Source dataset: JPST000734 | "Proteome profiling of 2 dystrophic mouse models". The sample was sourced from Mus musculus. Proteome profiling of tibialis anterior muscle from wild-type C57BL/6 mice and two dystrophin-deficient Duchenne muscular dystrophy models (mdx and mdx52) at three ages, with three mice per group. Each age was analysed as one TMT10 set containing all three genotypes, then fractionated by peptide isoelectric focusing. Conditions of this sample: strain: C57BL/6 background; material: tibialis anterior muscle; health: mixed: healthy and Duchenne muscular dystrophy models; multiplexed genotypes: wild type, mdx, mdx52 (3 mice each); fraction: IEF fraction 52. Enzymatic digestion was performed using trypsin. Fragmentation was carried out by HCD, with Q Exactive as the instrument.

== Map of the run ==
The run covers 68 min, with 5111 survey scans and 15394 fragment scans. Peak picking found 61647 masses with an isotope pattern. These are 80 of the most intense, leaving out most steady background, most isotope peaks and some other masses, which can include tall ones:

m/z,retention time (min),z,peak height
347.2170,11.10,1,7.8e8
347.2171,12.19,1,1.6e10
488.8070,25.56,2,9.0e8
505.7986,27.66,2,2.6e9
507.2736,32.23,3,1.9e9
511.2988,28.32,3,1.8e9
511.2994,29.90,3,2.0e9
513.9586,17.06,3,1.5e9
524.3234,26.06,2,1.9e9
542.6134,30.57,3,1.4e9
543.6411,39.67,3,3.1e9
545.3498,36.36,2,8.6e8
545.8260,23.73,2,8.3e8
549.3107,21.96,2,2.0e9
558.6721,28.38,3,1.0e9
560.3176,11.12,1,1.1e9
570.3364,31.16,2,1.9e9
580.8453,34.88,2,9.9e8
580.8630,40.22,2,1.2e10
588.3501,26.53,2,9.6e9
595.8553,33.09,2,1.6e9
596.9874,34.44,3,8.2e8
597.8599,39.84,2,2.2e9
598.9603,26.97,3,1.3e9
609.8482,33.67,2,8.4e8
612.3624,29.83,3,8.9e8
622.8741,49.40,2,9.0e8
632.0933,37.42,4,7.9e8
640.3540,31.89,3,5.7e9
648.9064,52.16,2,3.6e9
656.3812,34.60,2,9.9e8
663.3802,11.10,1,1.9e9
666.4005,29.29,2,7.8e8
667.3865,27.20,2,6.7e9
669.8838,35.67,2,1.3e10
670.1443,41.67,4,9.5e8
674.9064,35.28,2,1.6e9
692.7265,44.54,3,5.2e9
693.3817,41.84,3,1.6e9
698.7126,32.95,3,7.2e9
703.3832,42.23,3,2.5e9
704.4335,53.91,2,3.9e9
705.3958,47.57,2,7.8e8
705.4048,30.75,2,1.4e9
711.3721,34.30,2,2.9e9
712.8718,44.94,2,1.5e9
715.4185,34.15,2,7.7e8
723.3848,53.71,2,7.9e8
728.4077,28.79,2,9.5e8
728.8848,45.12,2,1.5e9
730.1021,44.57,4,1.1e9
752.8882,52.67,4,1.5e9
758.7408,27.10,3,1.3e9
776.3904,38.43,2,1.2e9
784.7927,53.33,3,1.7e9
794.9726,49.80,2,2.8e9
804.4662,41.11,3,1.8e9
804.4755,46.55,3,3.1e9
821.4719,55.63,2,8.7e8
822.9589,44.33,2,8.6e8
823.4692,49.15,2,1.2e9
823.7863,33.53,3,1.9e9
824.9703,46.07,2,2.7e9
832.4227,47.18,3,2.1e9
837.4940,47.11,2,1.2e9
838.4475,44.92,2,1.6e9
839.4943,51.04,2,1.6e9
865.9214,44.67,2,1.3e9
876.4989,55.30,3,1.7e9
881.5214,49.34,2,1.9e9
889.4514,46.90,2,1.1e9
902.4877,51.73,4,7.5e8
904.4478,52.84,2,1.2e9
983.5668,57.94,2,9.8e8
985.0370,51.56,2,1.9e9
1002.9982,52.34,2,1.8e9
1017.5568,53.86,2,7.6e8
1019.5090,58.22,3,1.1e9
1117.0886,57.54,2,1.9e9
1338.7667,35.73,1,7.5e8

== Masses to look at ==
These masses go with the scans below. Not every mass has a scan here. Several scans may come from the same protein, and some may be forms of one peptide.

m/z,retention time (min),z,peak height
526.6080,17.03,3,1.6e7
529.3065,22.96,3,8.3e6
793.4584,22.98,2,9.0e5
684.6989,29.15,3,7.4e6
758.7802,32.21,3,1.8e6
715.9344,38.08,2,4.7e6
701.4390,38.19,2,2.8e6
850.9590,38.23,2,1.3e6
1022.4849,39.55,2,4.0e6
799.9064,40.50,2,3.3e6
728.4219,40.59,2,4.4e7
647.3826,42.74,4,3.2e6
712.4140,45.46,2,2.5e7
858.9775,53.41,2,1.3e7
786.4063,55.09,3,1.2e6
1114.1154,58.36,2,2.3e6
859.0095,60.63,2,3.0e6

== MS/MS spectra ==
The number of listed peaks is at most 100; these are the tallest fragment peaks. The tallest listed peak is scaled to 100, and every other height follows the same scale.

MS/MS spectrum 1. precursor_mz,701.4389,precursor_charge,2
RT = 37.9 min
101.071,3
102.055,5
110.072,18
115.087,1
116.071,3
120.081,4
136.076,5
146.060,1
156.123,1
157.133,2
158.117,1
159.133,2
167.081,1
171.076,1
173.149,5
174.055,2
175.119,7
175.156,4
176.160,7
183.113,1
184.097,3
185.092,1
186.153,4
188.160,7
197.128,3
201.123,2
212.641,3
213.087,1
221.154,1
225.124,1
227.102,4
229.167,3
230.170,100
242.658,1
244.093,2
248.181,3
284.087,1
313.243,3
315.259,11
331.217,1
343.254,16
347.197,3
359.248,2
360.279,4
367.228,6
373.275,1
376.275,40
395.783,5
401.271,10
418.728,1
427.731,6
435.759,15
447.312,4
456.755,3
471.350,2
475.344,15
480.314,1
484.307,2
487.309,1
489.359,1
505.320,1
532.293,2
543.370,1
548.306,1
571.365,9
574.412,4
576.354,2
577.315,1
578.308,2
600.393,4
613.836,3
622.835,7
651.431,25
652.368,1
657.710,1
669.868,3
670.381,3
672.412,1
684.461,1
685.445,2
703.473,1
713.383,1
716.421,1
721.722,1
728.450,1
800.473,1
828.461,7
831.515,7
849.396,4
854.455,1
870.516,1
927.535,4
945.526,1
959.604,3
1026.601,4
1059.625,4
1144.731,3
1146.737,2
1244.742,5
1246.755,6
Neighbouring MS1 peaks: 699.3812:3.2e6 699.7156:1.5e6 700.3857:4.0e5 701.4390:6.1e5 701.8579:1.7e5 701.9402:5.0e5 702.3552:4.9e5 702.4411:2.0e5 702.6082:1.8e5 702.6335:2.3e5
Fragment ions: whole tag at 230.170, y1 at 376.275, b1 at 343.254, y2 at 475.344, a1 at 315.259, b2 at 571.365, y5 at 831.515, b4 at 828.461, Imm-E at 102.055, b6 at 1026.601, b5 at 927.535, y3 at 574.412, y6 at 1059.625, Imm-Q at 101.071, y4-NH3 at 685.445, y1-NH3 at 359.248, a3 at 672.412, a2 at 543.370, y4-H2O at 684.461, a4 at 800.473
Candidates, best first: {"[TMT6plex]-LK[Succinyl]EQVVK[TMT6plex]": 0.90}

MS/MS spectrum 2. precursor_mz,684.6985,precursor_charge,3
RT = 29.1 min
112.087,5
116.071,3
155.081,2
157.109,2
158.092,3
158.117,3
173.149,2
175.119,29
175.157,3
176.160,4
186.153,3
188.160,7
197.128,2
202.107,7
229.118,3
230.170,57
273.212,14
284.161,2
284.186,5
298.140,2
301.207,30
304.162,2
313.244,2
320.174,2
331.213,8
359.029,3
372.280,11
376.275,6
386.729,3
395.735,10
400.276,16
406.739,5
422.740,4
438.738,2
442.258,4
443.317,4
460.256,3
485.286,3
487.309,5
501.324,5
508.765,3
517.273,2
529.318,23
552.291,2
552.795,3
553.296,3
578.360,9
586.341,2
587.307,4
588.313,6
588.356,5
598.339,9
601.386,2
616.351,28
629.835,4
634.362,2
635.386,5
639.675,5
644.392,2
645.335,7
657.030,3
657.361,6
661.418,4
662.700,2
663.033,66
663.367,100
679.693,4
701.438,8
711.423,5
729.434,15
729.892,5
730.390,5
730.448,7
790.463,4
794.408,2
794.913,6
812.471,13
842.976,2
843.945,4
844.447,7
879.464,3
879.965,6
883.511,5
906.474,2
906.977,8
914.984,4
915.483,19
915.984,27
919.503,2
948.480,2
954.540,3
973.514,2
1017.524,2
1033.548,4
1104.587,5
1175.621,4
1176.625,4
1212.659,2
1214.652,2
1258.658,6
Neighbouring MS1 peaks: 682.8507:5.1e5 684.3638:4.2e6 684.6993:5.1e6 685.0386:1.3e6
Fragment ions: parent-CH4SO^3 13C at 663.367, parent-CH4SO^3 at 663.033, whole tag at 230.170, b1 at 301.207, y1 at 175.119, b4 at 616.351, b3 at 529.318, b2 at 400.276, b5 at 729.434, a1 at 273.212, b6-CH4SO at 812.471, a2 at 372.280, y4^2 at 395.735, b4-H2O at 598.339, y3^2 at 331.213, a5 at 701.438, y8^2 at 588.313, y9-CH4SO at 1258.658, int. NEEK[TMT6plex] at 730.390, y7 at 1104.587, b5-H2O at 711.423, a4 at 588.356, Imm-R-NH3 at 112.087, b7-CH4SO at 883.511, a3 at 501.324, y6 at 1033.548, y4 at 790.463, y8 13C at 1176.625, y3 at 661.418, y8 at 1175.621, y1-NH3 at 158.092, y4-H2O^2 at 386.729, b8-CH4SO at 954.540, y7^2 13C at 553.296, y6-NH3^2 at 508.765, y7^2 at 552.795, y5^2 at 460.256, y6^2 at 517.273, y2 at 304.162, y1-H2O at 157.109, y3-NH3 at 644.392, y5 at 919.503
Candidates, best first: {"[TMT6plex]-AVESLM[Oxidation]AANEEK[TMT6plex]ER picked at isotope +1": 0.99}

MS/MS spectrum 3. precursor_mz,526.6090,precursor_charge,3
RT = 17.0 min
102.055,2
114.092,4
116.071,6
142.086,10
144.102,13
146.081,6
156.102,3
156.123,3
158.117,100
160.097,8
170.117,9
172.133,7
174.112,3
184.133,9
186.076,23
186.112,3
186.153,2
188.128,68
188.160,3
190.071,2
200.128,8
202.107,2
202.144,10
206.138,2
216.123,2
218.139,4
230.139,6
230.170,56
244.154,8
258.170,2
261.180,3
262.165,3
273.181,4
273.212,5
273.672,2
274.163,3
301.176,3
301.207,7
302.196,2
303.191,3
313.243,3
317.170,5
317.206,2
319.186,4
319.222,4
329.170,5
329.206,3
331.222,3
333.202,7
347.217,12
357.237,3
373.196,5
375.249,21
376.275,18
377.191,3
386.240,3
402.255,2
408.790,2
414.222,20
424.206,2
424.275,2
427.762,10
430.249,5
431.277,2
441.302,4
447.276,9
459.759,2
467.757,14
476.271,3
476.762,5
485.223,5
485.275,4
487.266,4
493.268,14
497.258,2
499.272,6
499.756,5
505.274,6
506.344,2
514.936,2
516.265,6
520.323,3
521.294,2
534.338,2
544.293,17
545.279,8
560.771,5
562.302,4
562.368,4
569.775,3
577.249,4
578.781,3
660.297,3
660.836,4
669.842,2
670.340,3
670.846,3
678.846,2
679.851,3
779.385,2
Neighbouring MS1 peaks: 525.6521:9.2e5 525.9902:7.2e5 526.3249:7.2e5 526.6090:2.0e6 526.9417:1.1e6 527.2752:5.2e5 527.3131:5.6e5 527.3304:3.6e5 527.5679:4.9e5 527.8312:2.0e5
Fragment ions: no ion series assigned
Candidates, best first: unidentified

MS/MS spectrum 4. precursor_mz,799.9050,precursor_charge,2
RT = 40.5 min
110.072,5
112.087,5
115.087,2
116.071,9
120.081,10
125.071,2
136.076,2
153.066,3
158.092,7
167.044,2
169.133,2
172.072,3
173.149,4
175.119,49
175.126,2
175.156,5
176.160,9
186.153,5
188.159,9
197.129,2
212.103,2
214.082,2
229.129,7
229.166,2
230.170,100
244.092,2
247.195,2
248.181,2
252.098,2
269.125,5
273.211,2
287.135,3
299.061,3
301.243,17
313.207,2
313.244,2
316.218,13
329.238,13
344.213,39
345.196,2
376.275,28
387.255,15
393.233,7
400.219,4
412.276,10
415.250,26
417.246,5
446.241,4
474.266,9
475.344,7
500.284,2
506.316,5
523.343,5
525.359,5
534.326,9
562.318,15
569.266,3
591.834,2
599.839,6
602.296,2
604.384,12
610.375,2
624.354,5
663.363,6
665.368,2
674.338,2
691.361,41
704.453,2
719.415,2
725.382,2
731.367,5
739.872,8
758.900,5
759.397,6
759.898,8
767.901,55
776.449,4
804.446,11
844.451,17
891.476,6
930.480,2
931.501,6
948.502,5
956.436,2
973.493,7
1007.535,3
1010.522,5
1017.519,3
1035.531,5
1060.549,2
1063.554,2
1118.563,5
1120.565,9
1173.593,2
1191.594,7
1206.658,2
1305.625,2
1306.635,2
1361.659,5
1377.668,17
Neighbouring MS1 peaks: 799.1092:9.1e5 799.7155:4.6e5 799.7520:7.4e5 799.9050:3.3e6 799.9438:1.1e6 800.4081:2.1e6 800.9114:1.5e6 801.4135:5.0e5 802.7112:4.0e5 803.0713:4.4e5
Fragment ions: whole tag at 230.170, y1 at 175.119, b4 at 691.361, b1 at 344.213, b2 at 415.250, y8-CH4SO at 844.451, b3 at 562.318, a2 at 387.255, a1 at 316.218, b5 at 804.446, Imm-F at 120.081, a3 at 534.326, y10-CH4SO at 1120.565, y9-CH4SO at 973.493, y11-CH4SO at 1191.594, y1-NH3 at 158.092, b6 at 891.476, a4 at 663.363, y3 at 417.246, b9-CH4SO at 1118.563, y7-CH4SO at 731.367, Imm-R-NH3 at 112.087, b7 at 948.502, b8 at 1035.531, y3-NH3 at 400.219, a5 at 776.449, y2-NH3 at 287.135, b8-H2O at 1017.519, a8 at 1007.535, y4-CH4SO at 500.284, b4-NH3 at 674.338, b7-H2O at 930.480
Candidates, best first: {"[TMT6plex]-NAFEISGSM[Oxidation]IER": 0.99}

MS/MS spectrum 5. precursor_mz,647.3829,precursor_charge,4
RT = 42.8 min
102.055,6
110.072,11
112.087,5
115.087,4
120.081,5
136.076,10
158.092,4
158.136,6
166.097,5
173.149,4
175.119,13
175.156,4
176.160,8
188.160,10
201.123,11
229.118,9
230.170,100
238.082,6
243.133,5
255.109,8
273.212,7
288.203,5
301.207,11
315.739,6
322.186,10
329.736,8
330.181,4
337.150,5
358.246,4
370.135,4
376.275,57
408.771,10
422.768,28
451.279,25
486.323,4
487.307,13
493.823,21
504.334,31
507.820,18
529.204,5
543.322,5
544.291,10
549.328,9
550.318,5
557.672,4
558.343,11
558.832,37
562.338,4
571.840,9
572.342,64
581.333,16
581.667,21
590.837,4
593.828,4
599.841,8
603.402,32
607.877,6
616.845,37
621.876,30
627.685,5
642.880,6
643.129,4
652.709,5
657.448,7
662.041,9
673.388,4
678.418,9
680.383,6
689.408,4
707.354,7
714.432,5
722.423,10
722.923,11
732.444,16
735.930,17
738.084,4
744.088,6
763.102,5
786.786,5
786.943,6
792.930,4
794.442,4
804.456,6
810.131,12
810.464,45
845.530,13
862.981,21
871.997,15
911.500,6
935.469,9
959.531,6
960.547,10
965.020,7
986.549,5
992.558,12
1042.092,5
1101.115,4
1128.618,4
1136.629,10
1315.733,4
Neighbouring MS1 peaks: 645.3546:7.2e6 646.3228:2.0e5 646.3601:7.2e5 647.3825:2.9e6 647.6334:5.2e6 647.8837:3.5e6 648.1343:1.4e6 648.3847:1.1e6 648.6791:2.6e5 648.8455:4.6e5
Fragment ions: whole tag at 230.170, b7^2 at 572.342, y1 at 376.275, y7^2 at 558.832, y3 at 603.402, y2 at 504.334, b8^2 at 621.876, b4^2 at 422.768, b5^2 at 451.279, b12-NH3^2 at 862.981, y13^3 at 581.667, b6^2 at 507.820, b10^2 at 735.930, y4 at 732.444, b12^3 at 581.333, y13^2 at 871.997, y2-NH3 at 487.307, y5 at 845.530, b14^2 at 992.558, b1 at 301.207, y10^2 13C at 722.923, int. EV-CO at 201.123, y6 at 960.547, y10^2 at 722.423, b14^3 at 662.041, b9^2 at 678.418, int. EV at 229.118, b2^2 at 329.736, y15^2 at 965.020, a1 at 273.212, Imm-E at 102.055, parent-H2O^4 at 642.880, y11^2 at 786.943, y4-H2O at 714.432, Imm-R-NH3 at 112.087, b15^2 at 1042.092, int. IE at 243.133, y7-NH3^2 at 550.318, y2-H2O at 486.323, b3^2 at 358.246, parent-NH3^4 at 643.129
Candidates, best first: {"[TMT6plex]-AK[TMT6plex]GEGIEVLDRDIEVQK[TMT6plex]": 0.99}

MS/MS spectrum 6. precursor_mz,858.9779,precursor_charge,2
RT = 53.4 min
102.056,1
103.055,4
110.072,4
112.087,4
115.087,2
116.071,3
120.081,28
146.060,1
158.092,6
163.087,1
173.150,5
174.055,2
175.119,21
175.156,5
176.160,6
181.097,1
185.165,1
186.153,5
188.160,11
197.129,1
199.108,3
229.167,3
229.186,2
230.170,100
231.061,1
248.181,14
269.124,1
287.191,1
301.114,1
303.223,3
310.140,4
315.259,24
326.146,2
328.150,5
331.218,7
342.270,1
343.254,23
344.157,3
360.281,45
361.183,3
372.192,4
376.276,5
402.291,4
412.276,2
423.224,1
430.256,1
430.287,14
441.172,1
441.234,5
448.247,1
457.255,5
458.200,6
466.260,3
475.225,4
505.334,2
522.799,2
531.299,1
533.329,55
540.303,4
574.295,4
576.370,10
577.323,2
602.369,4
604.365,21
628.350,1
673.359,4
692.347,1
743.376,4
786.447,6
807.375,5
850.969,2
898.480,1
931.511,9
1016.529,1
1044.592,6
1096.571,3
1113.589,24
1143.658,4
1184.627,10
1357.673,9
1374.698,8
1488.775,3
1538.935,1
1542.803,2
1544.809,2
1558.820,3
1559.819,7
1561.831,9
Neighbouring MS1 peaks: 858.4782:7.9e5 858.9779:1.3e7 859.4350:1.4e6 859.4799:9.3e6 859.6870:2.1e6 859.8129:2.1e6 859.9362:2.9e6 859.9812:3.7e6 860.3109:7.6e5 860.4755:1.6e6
Fragment ions: whole tag at 230.170, b2 at 533.329, y10 at 1113.589, a1 at 315.259, b1 at 343.254, y1 at 175.119, b3 at 604.365, a3 at 576.370, y11 at 1184.627, b6 at 931.511, y12-NH3 at 1357.673, y12 at 1374.698, b7 at 1044.592, y4-NH3 at 458.200, y1-NH3 at 158.092, y7 at 786.447, int. PTEL at 441.234, int. PTE at 328.150, b8 at 1143.658, y4 at 475.225, Imm-R-NH3 at 112.087, int. PTE-H2O at 310.140, y6 at 673.359, int. PTELV at 540.303, y5 at 574.295, y3 at 361.183, y3-NH3 at 344.157, y10-NH3 at 1096.571, int. PT at 199.108, a2 at 505.334, int. PT-H2O at 181.097, y9 at 1016.529, int. NGE at 301.114, Imm-E at 102.056
Candidates, best first: {"[TMT6plex]-LW[Trp->Kynurenin]APTELVVNGER": 0.90}

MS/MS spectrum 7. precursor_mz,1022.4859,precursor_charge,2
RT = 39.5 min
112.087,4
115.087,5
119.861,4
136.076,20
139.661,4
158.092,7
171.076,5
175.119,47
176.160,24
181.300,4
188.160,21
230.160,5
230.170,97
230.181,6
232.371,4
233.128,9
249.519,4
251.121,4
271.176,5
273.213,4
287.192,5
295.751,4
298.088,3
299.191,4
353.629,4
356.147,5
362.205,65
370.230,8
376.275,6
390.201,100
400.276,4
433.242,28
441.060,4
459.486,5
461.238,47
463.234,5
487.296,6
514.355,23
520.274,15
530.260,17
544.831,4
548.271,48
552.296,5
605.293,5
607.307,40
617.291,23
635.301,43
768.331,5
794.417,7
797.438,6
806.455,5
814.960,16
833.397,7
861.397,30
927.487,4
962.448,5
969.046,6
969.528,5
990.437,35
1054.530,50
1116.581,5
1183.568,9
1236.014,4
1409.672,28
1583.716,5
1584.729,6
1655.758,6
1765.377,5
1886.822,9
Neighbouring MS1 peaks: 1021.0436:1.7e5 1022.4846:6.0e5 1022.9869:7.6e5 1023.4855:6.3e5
Fragment ions: b1 at 390.201, whole tag at 230.170, a1 at 362.205, y10 at 1054.530, b3 at 548.271, b2 at 461.238, y1 at 175.119, b4 at 635.301, a4 at 607.307, b7 at 990.437, b6 at 861.397, a2 at 433.242, y13 at 1409.672, b4-H2O at 617.291, Imm-Y at 136.076, b3-H2O at 530.260, a3 at 520.274, y11 at 1183.568, y1-NH3 at 158.092, y8 at 794.417, a6 at 833.397, y5 at 487.296, y15 13C at 1584.729, y15 at 1583.716, y2-NH3 at 271.176, int. PEE at 356.147, a7 at 962.448, Imm-R-NH3 at 112.087
Candidates, best first: {"[TMT6plex]-C[Carbamidomethyl]ASSPEEPYSGYAGALR": 0.99}

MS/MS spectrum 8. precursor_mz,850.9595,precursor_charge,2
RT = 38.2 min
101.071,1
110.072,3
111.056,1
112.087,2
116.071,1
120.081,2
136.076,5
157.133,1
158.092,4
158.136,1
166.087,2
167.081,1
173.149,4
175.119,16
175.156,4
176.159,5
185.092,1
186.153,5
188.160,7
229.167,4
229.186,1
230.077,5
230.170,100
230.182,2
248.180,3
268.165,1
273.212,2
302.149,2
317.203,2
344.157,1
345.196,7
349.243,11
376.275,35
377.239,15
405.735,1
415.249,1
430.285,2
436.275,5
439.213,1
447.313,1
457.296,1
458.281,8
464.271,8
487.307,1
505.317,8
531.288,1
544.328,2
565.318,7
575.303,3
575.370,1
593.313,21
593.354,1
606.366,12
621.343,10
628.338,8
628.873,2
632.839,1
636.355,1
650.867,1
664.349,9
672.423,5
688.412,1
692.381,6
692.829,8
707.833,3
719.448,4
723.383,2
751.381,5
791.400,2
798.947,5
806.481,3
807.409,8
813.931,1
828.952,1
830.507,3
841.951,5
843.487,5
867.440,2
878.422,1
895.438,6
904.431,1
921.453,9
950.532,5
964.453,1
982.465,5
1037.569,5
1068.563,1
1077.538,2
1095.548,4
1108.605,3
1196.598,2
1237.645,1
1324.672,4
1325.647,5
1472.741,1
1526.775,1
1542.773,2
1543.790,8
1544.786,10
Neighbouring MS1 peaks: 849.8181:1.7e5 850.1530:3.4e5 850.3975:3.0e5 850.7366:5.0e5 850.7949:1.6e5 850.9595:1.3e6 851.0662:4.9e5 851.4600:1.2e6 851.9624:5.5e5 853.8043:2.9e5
Fragment ions: whole tag at 230.170, y1 at 376.275, b3 at 593.313, b1 at 377.239, y3 at 606.366, a1 at 349.243, b4 at 664.349, b2 at 464.271, y2 at 505.317, a3 at 565.318, b7 at 895.438, y8 at 1037.569, y7 at 950.532, parent-H2O^2 at 841.951, b5 at 751.381, b8 at 982.465, b11 at 1325.647, a2 at 436.275, y11 at 1324.672, y4 at 719.448, b9 at 1095.548, y5 at 806.481, y9 at 1108.605, b3-H2O at 575.303, b10 at 1196.598, a5 at 723.383, Imm-F at 120.081, b9-H2O at 1077.538, a7 at 867.440, y2-H2O at 487.307, y10 at 1237.645, b8-H2O at 964.453, a4 at 636.355
Candidates, best first: {"[TMT6plex]-FSEASGSSLTEK[TMT6plex]": 0.99}

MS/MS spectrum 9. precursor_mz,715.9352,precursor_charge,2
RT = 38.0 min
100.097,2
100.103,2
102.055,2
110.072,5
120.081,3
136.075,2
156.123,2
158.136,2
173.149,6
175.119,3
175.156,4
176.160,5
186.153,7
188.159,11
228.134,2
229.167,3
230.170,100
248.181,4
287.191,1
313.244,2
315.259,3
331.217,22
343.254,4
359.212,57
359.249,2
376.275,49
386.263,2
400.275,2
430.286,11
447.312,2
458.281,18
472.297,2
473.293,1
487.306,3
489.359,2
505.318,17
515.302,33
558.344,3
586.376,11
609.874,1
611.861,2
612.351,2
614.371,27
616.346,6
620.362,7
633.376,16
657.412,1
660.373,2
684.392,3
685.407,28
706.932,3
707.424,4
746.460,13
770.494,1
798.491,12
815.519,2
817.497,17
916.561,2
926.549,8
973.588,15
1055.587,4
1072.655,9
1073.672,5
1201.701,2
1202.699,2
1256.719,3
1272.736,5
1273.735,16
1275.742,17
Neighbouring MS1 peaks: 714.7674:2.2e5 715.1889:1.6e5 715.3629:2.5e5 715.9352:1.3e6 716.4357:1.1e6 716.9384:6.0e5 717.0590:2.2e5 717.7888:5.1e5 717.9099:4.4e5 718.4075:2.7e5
Fragment ions: whole tag at 230.170, b1 at 359.212, y1 at 376.275, b3 at 515.302, b5 at 685.407, b4 at 614.371, a1 at 331.217, b2 at 458.281, y5 at 817.497, y2 at 505.318, y3 at 633.376, y7 at 973.588, y4 at 746.460, b6 at 798.491, a2 at 430.286, a4 at 586.376, y8 at 1072.655, b7 at 926.549, y3-NH3 at 616.346, parent-NH3^2 at 707.424, b8 at 1055.587, y2-H2O at 487.306, parent-H2O^2 at 706.932, y6 at 916.561, int. GVA at 228.134, y1-NH3 at 359.249, Imm-E at 102.055, a5 at 657.412, a6 at 770.494
Candidates, best first: {"[TMT6plex]-EVGVALQEK[TMT6plex]": 0.99}

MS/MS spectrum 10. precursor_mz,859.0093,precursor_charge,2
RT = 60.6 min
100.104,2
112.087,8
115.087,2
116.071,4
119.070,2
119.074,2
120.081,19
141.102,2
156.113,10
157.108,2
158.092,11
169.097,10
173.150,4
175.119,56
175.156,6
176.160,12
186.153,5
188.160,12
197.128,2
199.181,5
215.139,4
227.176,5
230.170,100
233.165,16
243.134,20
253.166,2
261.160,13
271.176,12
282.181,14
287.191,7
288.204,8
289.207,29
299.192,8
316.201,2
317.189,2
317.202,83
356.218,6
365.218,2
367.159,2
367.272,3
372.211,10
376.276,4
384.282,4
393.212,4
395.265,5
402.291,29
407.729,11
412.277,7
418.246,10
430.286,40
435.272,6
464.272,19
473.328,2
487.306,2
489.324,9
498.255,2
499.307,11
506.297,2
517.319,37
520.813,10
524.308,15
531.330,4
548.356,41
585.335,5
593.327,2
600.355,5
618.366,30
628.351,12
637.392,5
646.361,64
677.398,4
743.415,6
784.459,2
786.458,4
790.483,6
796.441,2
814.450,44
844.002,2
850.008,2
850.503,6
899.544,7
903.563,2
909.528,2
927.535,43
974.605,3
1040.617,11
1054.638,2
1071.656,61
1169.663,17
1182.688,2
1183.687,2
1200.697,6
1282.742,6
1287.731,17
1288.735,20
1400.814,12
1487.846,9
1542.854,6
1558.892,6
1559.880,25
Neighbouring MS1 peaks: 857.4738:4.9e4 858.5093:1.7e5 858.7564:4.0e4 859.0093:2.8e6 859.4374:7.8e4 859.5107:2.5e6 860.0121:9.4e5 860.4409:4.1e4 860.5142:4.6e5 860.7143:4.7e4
Fragment ions: whole tag at 230.170, b1 at 317.202, b4 at 646.361, y9 at 1071.656, y1 at 175.119, b6 at 814.450, b7 at 927.535, y4 at 548.356, b2 at 430.286, b3 at 517.319, a4 at 618.366, a1 at 289.207, a2 at 402.291, y11 13C at 1288.735, int. LE at 243.134, Imm-F at 120.081, b9 at 1169.663, y11 at 1287.731, int. IF-CO at 233.165, int. PALLE at 524.308, int. PAL at 282.181, int. IF at 261.160, y2-NH3 at 271.176, y12 at 1400.814, b4-H2O at 628.351, y1-NH3 at 158.092, b8 at 1040.617, b3-H2O at 499.307, int. PA at 169.097, y3-NH3 at 418.246, a3 at 489.324, y2 at 288.204, Imm-R-NH3 at 112.087, b2-H2O at 412.277, a7 at 899.544, y3 at 435.272, int. LLE at 356.218, y6 at 790.483, y10 at 1200.697, b10 at 1282.742, parent-NH3^2 at 850.503, b5 at 743.415, int. PALL at 395.265, int. PALLEI at 637.392, int. LL-CO at 199.181, int. LL at 227.176, y4-NH3 at 531.330, a6 at 786.458, y5 at 677.398, int. LE-CO at 215.139, y8 at 974.605, int. PA-CO at 141.102, y1-H2O at 157.108, b7-H2O at 909.528, y9-NH3 at 1054.638, parent-H2O^2 at 850.008, y7 at 903.563, y10-H2O 13C at 1183.687, y10-H2O at 1182.688, b6-H2O at 796.441
Candidates, best first: {"[TMT6plex]-SISEPALLEIFLR": 0.99}

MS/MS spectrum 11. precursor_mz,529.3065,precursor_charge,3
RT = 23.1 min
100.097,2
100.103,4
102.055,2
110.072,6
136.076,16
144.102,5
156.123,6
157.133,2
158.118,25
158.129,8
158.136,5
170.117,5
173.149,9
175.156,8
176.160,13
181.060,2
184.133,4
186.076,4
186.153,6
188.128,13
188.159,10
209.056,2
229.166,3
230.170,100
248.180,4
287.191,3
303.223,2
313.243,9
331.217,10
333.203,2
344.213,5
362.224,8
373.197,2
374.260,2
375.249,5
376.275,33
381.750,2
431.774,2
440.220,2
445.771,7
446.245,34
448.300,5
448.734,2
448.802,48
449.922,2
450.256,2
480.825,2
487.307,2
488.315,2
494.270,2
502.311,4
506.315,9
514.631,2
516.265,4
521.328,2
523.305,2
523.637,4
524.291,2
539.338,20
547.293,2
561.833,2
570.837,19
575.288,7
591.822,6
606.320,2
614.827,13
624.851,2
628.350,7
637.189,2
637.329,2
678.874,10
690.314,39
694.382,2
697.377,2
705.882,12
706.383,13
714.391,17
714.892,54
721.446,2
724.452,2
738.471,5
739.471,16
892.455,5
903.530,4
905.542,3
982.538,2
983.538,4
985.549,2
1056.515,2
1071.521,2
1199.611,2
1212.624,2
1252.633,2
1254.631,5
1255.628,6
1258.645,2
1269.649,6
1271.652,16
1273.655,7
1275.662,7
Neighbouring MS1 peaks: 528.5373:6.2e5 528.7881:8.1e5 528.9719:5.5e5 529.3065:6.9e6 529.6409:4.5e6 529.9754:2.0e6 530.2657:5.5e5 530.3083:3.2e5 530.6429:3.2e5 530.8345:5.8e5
Fragment ions: whole tag at 230.170, y3^2 at 448.802, b4 at 690.314, b2 at 446.245, y1 at 376.275, y2 at 539.338, y5^2 at 570.837, Imm-Y at 136.076, b1 at 331.217, y4^2 at 506.315, b3 at 575.288, y6^2 at 628.350, parent-H2O^3 13C at 523.637, y2-H2O at 521.328, Imm-E at 102.055, a1 at 303.223, b5^2 at 524.291, parent-H2O^3 at 523.305, a3 at 547.293, y5-H2O^2 at 561.833
Candidates, best first: {"[TMT6plex]-TDEDK[TMT6plex]YK[TMT6plex]": 0.99}

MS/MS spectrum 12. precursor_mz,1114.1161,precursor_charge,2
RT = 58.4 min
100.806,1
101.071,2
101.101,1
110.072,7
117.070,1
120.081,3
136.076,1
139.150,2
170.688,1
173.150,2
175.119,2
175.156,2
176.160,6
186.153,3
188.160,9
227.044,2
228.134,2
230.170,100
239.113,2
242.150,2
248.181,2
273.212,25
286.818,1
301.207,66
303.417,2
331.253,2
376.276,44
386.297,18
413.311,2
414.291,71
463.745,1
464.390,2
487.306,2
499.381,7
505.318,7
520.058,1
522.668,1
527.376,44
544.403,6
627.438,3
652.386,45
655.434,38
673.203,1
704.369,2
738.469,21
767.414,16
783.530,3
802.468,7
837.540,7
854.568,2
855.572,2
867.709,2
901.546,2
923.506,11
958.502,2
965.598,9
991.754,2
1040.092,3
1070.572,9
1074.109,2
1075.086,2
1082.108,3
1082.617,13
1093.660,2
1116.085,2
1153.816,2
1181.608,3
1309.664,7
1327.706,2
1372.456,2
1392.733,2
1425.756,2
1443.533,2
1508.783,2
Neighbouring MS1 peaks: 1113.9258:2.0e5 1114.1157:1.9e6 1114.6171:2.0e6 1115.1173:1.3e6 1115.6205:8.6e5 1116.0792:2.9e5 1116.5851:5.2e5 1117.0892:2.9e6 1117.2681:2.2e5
Fragment ions: whole tag at 230.170, b2 at 414.291, b1 at 301.207, y3 at 652.386, b3 at 527.376, y1 at 376.276, b4 at 655.434, a1 at 273.212, b5-CH4SO at 738.469, a2 at 386.297, y4 at 767.414, y6 at 923.506, y7 at 1070.572, b7-CH4SO at 965.598, a3 at 499.381, y9-NH3 at 1309.664, y2 at 505.318, b5 at 802.468, b6-CH4SO at 837.540, a4 at 627.438, y8-NH3 at 1181.608, Imm-F at 120.081, parent-CH4SO^2 at 1082.108, Imm-Q at 101.071, int. VQ at 228.134, y2-H2O at 487.306, y10 at 1425.756, b6 at 901.546, int. LQ at 242.150, b8-CH4SO at 1093.660
Candidates, best first: {"[TMT6plex]-ALLQM[Oxidation]VQQFGVDFEK[TMT6plex]": 0.99}

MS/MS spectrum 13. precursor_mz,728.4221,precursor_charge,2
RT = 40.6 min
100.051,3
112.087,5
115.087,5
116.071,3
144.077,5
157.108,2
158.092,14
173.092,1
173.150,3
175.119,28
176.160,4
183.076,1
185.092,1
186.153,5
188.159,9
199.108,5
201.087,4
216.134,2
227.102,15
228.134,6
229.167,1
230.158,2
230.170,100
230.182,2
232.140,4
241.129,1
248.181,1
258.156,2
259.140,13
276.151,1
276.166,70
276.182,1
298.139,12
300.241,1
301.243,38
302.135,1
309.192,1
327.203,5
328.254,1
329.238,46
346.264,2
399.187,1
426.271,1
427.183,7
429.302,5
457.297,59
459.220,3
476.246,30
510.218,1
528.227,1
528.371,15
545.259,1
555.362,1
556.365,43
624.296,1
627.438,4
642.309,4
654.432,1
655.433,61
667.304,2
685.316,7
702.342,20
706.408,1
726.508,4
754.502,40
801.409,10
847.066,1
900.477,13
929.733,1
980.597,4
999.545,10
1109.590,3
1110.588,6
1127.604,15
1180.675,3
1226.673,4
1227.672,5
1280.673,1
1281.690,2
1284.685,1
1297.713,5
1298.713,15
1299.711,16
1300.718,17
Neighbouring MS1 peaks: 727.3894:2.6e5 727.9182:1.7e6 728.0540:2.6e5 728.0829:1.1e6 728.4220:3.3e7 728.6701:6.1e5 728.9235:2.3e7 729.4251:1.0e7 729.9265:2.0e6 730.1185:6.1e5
Fragment ions: whole tag at 230.170, y2 at 276.166, b4 at 655.433, b2 at 457.297, b1 at 329.238, b3 at 556.365, b5 at 754.502, a1 at 301.243, y4 at 476.246, y1 at 175.119, y6 at 702.342, a3 at 528.371, y10 at 1127.604, int. PE at 227.102, y1-NH3 at 158.092, y8 at 900.477, y2-NH3 at 259.140, int. PEA at 298.139, y7 at 801.409, y9 at 999.545, int. PEAE at 427.183, y6-NH3 at 685.316, int. QV at 228.134, y10-NH3 at 1110.588, Imm-R-NH3 at 112.087, int. QVV at 327.203, a2 at 429.302, int. PE-CO at 199.108, a4 at 627.438, b7 at 980.597, a5 at 726.508, int. EA at 201.087, y4-NH3 at 459.220, y10-H2O at 1109.590, b9 at 1180.675, y1-H2O at 157.108, y2-H2O at 258.156, int. EA-CO at 173.092, int. PEAET at 528.227, int. AET at 302.135, int. QVVV at 426.271, int. EA-H2O at 183.076
Candidates, best first: {"[TMT6plex]-VQVVVPEAETR": 0.99}

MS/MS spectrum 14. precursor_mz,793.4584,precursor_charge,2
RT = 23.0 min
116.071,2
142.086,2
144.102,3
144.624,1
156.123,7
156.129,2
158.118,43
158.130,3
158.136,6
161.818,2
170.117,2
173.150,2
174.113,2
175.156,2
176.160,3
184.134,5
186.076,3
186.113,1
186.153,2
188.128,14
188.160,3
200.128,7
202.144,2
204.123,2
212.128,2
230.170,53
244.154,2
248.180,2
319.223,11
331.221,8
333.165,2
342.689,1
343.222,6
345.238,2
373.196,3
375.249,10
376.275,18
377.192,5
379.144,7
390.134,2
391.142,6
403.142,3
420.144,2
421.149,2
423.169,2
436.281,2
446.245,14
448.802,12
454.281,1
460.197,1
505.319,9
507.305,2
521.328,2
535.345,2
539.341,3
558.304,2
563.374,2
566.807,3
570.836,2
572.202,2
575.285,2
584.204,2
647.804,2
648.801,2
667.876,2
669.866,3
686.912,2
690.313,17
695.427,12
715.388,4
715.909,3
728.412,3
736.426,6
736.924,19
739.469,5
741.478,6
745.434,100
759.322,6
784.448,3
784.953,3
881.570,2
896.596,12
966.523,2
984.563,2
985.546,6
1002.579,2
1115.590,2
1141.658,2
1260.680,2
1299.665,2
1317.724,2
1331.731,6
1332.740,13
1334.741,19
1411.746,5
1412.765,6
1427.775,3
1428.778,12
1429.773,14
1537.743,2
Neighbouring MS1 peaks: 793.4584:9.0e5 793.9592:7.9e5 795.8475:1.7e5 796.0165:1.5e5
The same neutral mass as scan 11, in a different charge state and at about the same time. Shared peaks include scan 11's b1, b2, b3, b4, y1, y2 and y5^2.
Fragment ions: whole tag at 230.170, y1 at 376.275, b4 at 690.313, b2 at 446.245, y3 at 896.596, b1 at 331.221, y2 at 539.341, parent-H2O^2 13C at 784.953, parent-H2O^2 at 784.448, y5^2 at 570.836, b3 at 575.285, y2-H2O at 521.328
Candidates, best first: {"[TMT6plex]-TDEDK[TMT6plex]YK[TMT6plex]": 0.90}

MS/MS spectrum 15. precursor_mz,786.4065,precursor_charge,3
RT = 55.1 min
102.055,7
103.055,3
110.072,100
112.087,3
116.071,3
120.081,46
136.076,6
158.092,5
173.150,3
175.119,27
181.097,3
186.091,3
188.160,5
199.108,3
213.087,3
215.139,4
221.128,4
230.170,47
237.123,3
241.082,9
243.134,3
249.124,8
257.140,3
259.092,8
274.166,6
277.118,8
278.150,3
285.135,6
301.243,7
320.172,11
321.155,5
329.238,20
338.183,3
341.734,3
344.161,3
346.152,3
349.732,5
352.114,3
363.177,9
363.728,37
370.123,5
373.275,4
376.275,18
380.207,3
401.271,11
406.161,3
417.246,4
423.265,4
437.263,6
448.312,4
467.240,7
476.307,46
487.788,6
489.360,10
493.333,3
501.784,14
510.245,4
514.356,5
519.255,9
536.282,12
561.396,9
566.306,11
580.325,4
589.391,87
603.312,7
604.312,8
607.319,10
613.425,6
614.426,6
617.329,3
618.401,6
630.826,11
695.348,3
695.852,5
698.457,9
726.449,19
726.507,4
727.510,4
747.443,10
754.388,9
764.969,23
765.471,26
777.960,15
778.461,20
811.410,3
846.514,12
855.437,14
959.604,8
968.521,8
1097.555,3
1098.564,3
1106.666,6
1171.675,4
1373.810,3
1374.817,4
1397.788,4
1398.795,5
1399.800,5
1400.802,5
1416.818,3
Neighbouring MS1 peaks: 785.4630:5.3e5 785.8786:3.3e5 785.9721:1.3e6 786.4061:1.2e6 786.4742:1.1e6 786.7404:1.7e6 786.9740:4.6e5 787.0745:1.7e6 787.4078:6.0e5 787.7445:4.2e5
Fragment ions: Imm-H at 110.072, b3 at 589.391, whole tag at 230.170, b2 at 476.307, Imm-F at 120.081, b4^2 at 363.728, y1 at 175.119, b1 at 329.238, b4 at 726.449, b6^2 at 501.784, y7 at 855.437, y4 at 536.282, y2-H2O at 320.172, b7^2 at 566.306, b8^2 at 630.826, y5 at 607.319, a3 at 561.396, y6 at 754.388, a4 at 698.457, y4-NH3 at 519.255, int. EE-H2O at 241.082, y8 at 968.521, int. TF at 249.124, int. EE at 259.092, int. FE at 277.118, Imm-E at 102.055, a1 at 301.243, b5^2 at 437.263, Imm-Y at 136.076, int. HF at 285.135, y1-NH3 at 158.092, b9^2 13C at 695.852, y2-NH3 at 321.155, int. IT at 215.139, a2 at 448.312, int. TF-CO at 221.128, int. HF-CO at 257.140, int. EI at 243.134, b9^2 at 695.348, int. PT at 199.108, int. FEE at 406.161, int. PT-H2O at 181.097, Imm-R-NH3 at 112.087, y2 at 338.183, y9 13C at 1098.564, y9 at 1097.555
Candidates, best first: {"[TMT6plex]-VFLHFEEEEITFAPTYR": 0.99}

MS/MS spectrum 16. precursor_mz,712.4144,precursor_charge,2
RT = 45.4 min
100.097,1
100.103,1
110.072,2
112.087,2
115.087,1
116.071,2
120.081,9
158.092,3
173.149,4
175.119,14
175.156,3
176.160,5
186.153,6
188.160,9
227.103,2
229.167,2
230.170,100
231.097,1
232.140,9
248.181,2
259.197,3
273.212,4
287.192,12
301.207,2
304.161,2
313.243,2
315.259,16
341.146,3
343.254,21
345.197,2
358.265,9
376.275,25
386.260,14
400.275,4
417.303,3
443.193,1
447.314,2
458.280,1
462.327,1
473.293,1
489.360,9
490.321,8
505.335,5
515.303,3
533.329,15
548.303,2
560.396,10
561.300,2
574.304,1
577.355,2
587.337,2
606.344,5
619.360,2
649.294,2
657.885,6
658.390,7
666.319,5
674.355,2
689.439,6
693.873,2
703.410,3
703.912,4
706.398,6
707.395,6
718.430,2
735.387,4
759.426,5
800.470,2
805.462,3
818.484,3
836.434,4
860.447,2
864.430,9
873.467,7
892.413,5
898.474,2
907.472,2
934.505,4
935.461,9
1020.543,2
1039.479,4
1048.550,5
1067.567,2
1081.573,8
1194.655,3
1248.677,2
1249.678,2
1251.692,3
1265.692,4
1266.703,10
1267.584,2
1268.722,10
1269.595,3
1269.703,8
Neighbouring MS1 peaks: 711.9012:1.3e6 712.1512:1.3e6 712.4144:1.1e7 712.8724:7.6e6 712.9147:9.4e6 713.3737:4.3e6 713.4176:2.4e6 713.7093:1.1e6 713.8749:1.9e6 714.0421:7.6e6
Fragment ions: whole tag at 230.170, y1 at 376.275, b1 at 343.254, a1 at 315.259, y1-H2O at 358.265, Imm-F at 120.081, y7 at 1081.573, b2 at 490.321, b4 at 706.398, b7 at 1048.550, b6 at 934.505, parent-H2O^2 13C at 703.912, parent-H2O^2 at 703.410, b5 at 805.462, y3 at 619.360, b3 at 577.355, y4 at 718.430, a2 at 462.327, y2-NH3 at 473.293
Candidates, best first: {"[TMT6plex]-LFSEVENK[TMT6plex]": 0.99}
Probably mixed in: [TMT6plex]-GVFPENFTER, charge 2, m/z 712.87; its peaks: y1 at 175.119, y2 at 304.161, b2 at 386.260, b3 at 533.329, y5 at 666.319, b5 at 759.426, b6 at 873.467, y7 at 892.413, y8 at 1039.479

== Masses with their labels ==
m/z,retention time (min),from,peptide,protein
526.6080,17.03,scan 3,unknown,-
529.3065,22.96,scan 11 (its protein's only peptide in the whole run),[TMT6plex]-TDEDK[TMT6plex]YK[TMT6plex],Nln (rests on one peptide)
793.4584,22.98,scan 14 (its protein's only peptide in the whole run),[TMT6plex]-TDEDK[TMT6plex]YK[TMT6plex],Nln (rests on one peptide)
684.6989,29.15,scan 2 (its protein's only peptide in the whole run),[TMT6plex]-AVESLM[Oxidation]AANEEK[TMT6plex]ER picked at isotope +1,Ppfibp1 (rests on one peptide)
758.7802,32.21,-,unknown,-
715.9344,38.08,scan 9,[TMT6plex]-EVGVALQEK[TMT6plex],Akr1b1
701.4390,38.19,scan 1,[TMT6plex]-LK[Succinyl]EQVVK[TMT6plex],Akr1b1
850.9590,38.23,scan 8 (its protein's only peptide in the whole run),[TMT6plex]-FSEASGSSLTEK[TMT6plex],Mcm3ap (rests on one peptide)
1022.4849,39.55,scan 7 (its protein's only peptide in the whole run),[TMT6plex]-C[Carbamidomethyl]ASSPEEPYSGYAGALR,Ltf (rests on one peptide)
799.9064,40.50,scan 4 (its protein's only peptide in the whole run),[TMT6plex]-NAFEISGSM[Oxidation]IER,Arhgef7 (rests on one peptide)
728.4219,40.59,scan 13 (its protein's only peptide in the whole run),[TMT6plex]-VQVVVPEAETR,Nomo1 (rests on one peptide)
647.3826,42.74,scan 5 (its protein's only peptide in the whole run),[TMT6plex]-AK[TMT6plex]GEGIEVLDRDIEVQK[TMT6plex],Ppfibp1 (rests on one peptide)
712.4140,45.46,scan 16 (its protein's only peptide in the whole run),[TMT6plex]-LFSEVENK[TMT6plex],Ide (rests on one peptide)
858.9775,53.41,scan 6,[TMT6plex]-LW[Trp->Kynurenin]APTELVVNGER,Dhdh
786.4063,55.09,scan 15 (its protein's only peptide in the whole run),[TMT6plex]-VFLHFEEEEITFAPTYR,Inpp5d (rests on one peptide)
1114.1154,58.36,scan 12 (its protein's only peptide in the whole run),[TMT6plex]-ALLQM[Oxidation]VQQFGVDFEK[TMT6plex],Dnm2 (rests on one peptide)
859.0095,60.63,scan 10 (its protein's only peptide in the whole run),[TMT6plex]-SISEPALLEIFLR,Fhip1a (rests on one peptide)

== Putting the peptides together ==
- Scans 1 and 9: 2 peptides of Aldo-keto reductase family 1 member B1 (Akr1b1, P45376). These scans cover residues 54-69 of its 316 residues.
- Scans 2 and 5: 2 peptides of Liprin-beta-1 (Ppfibp1, Q8C8U0). These scans cover residues 260-276 and 280-293 of its 969 residues.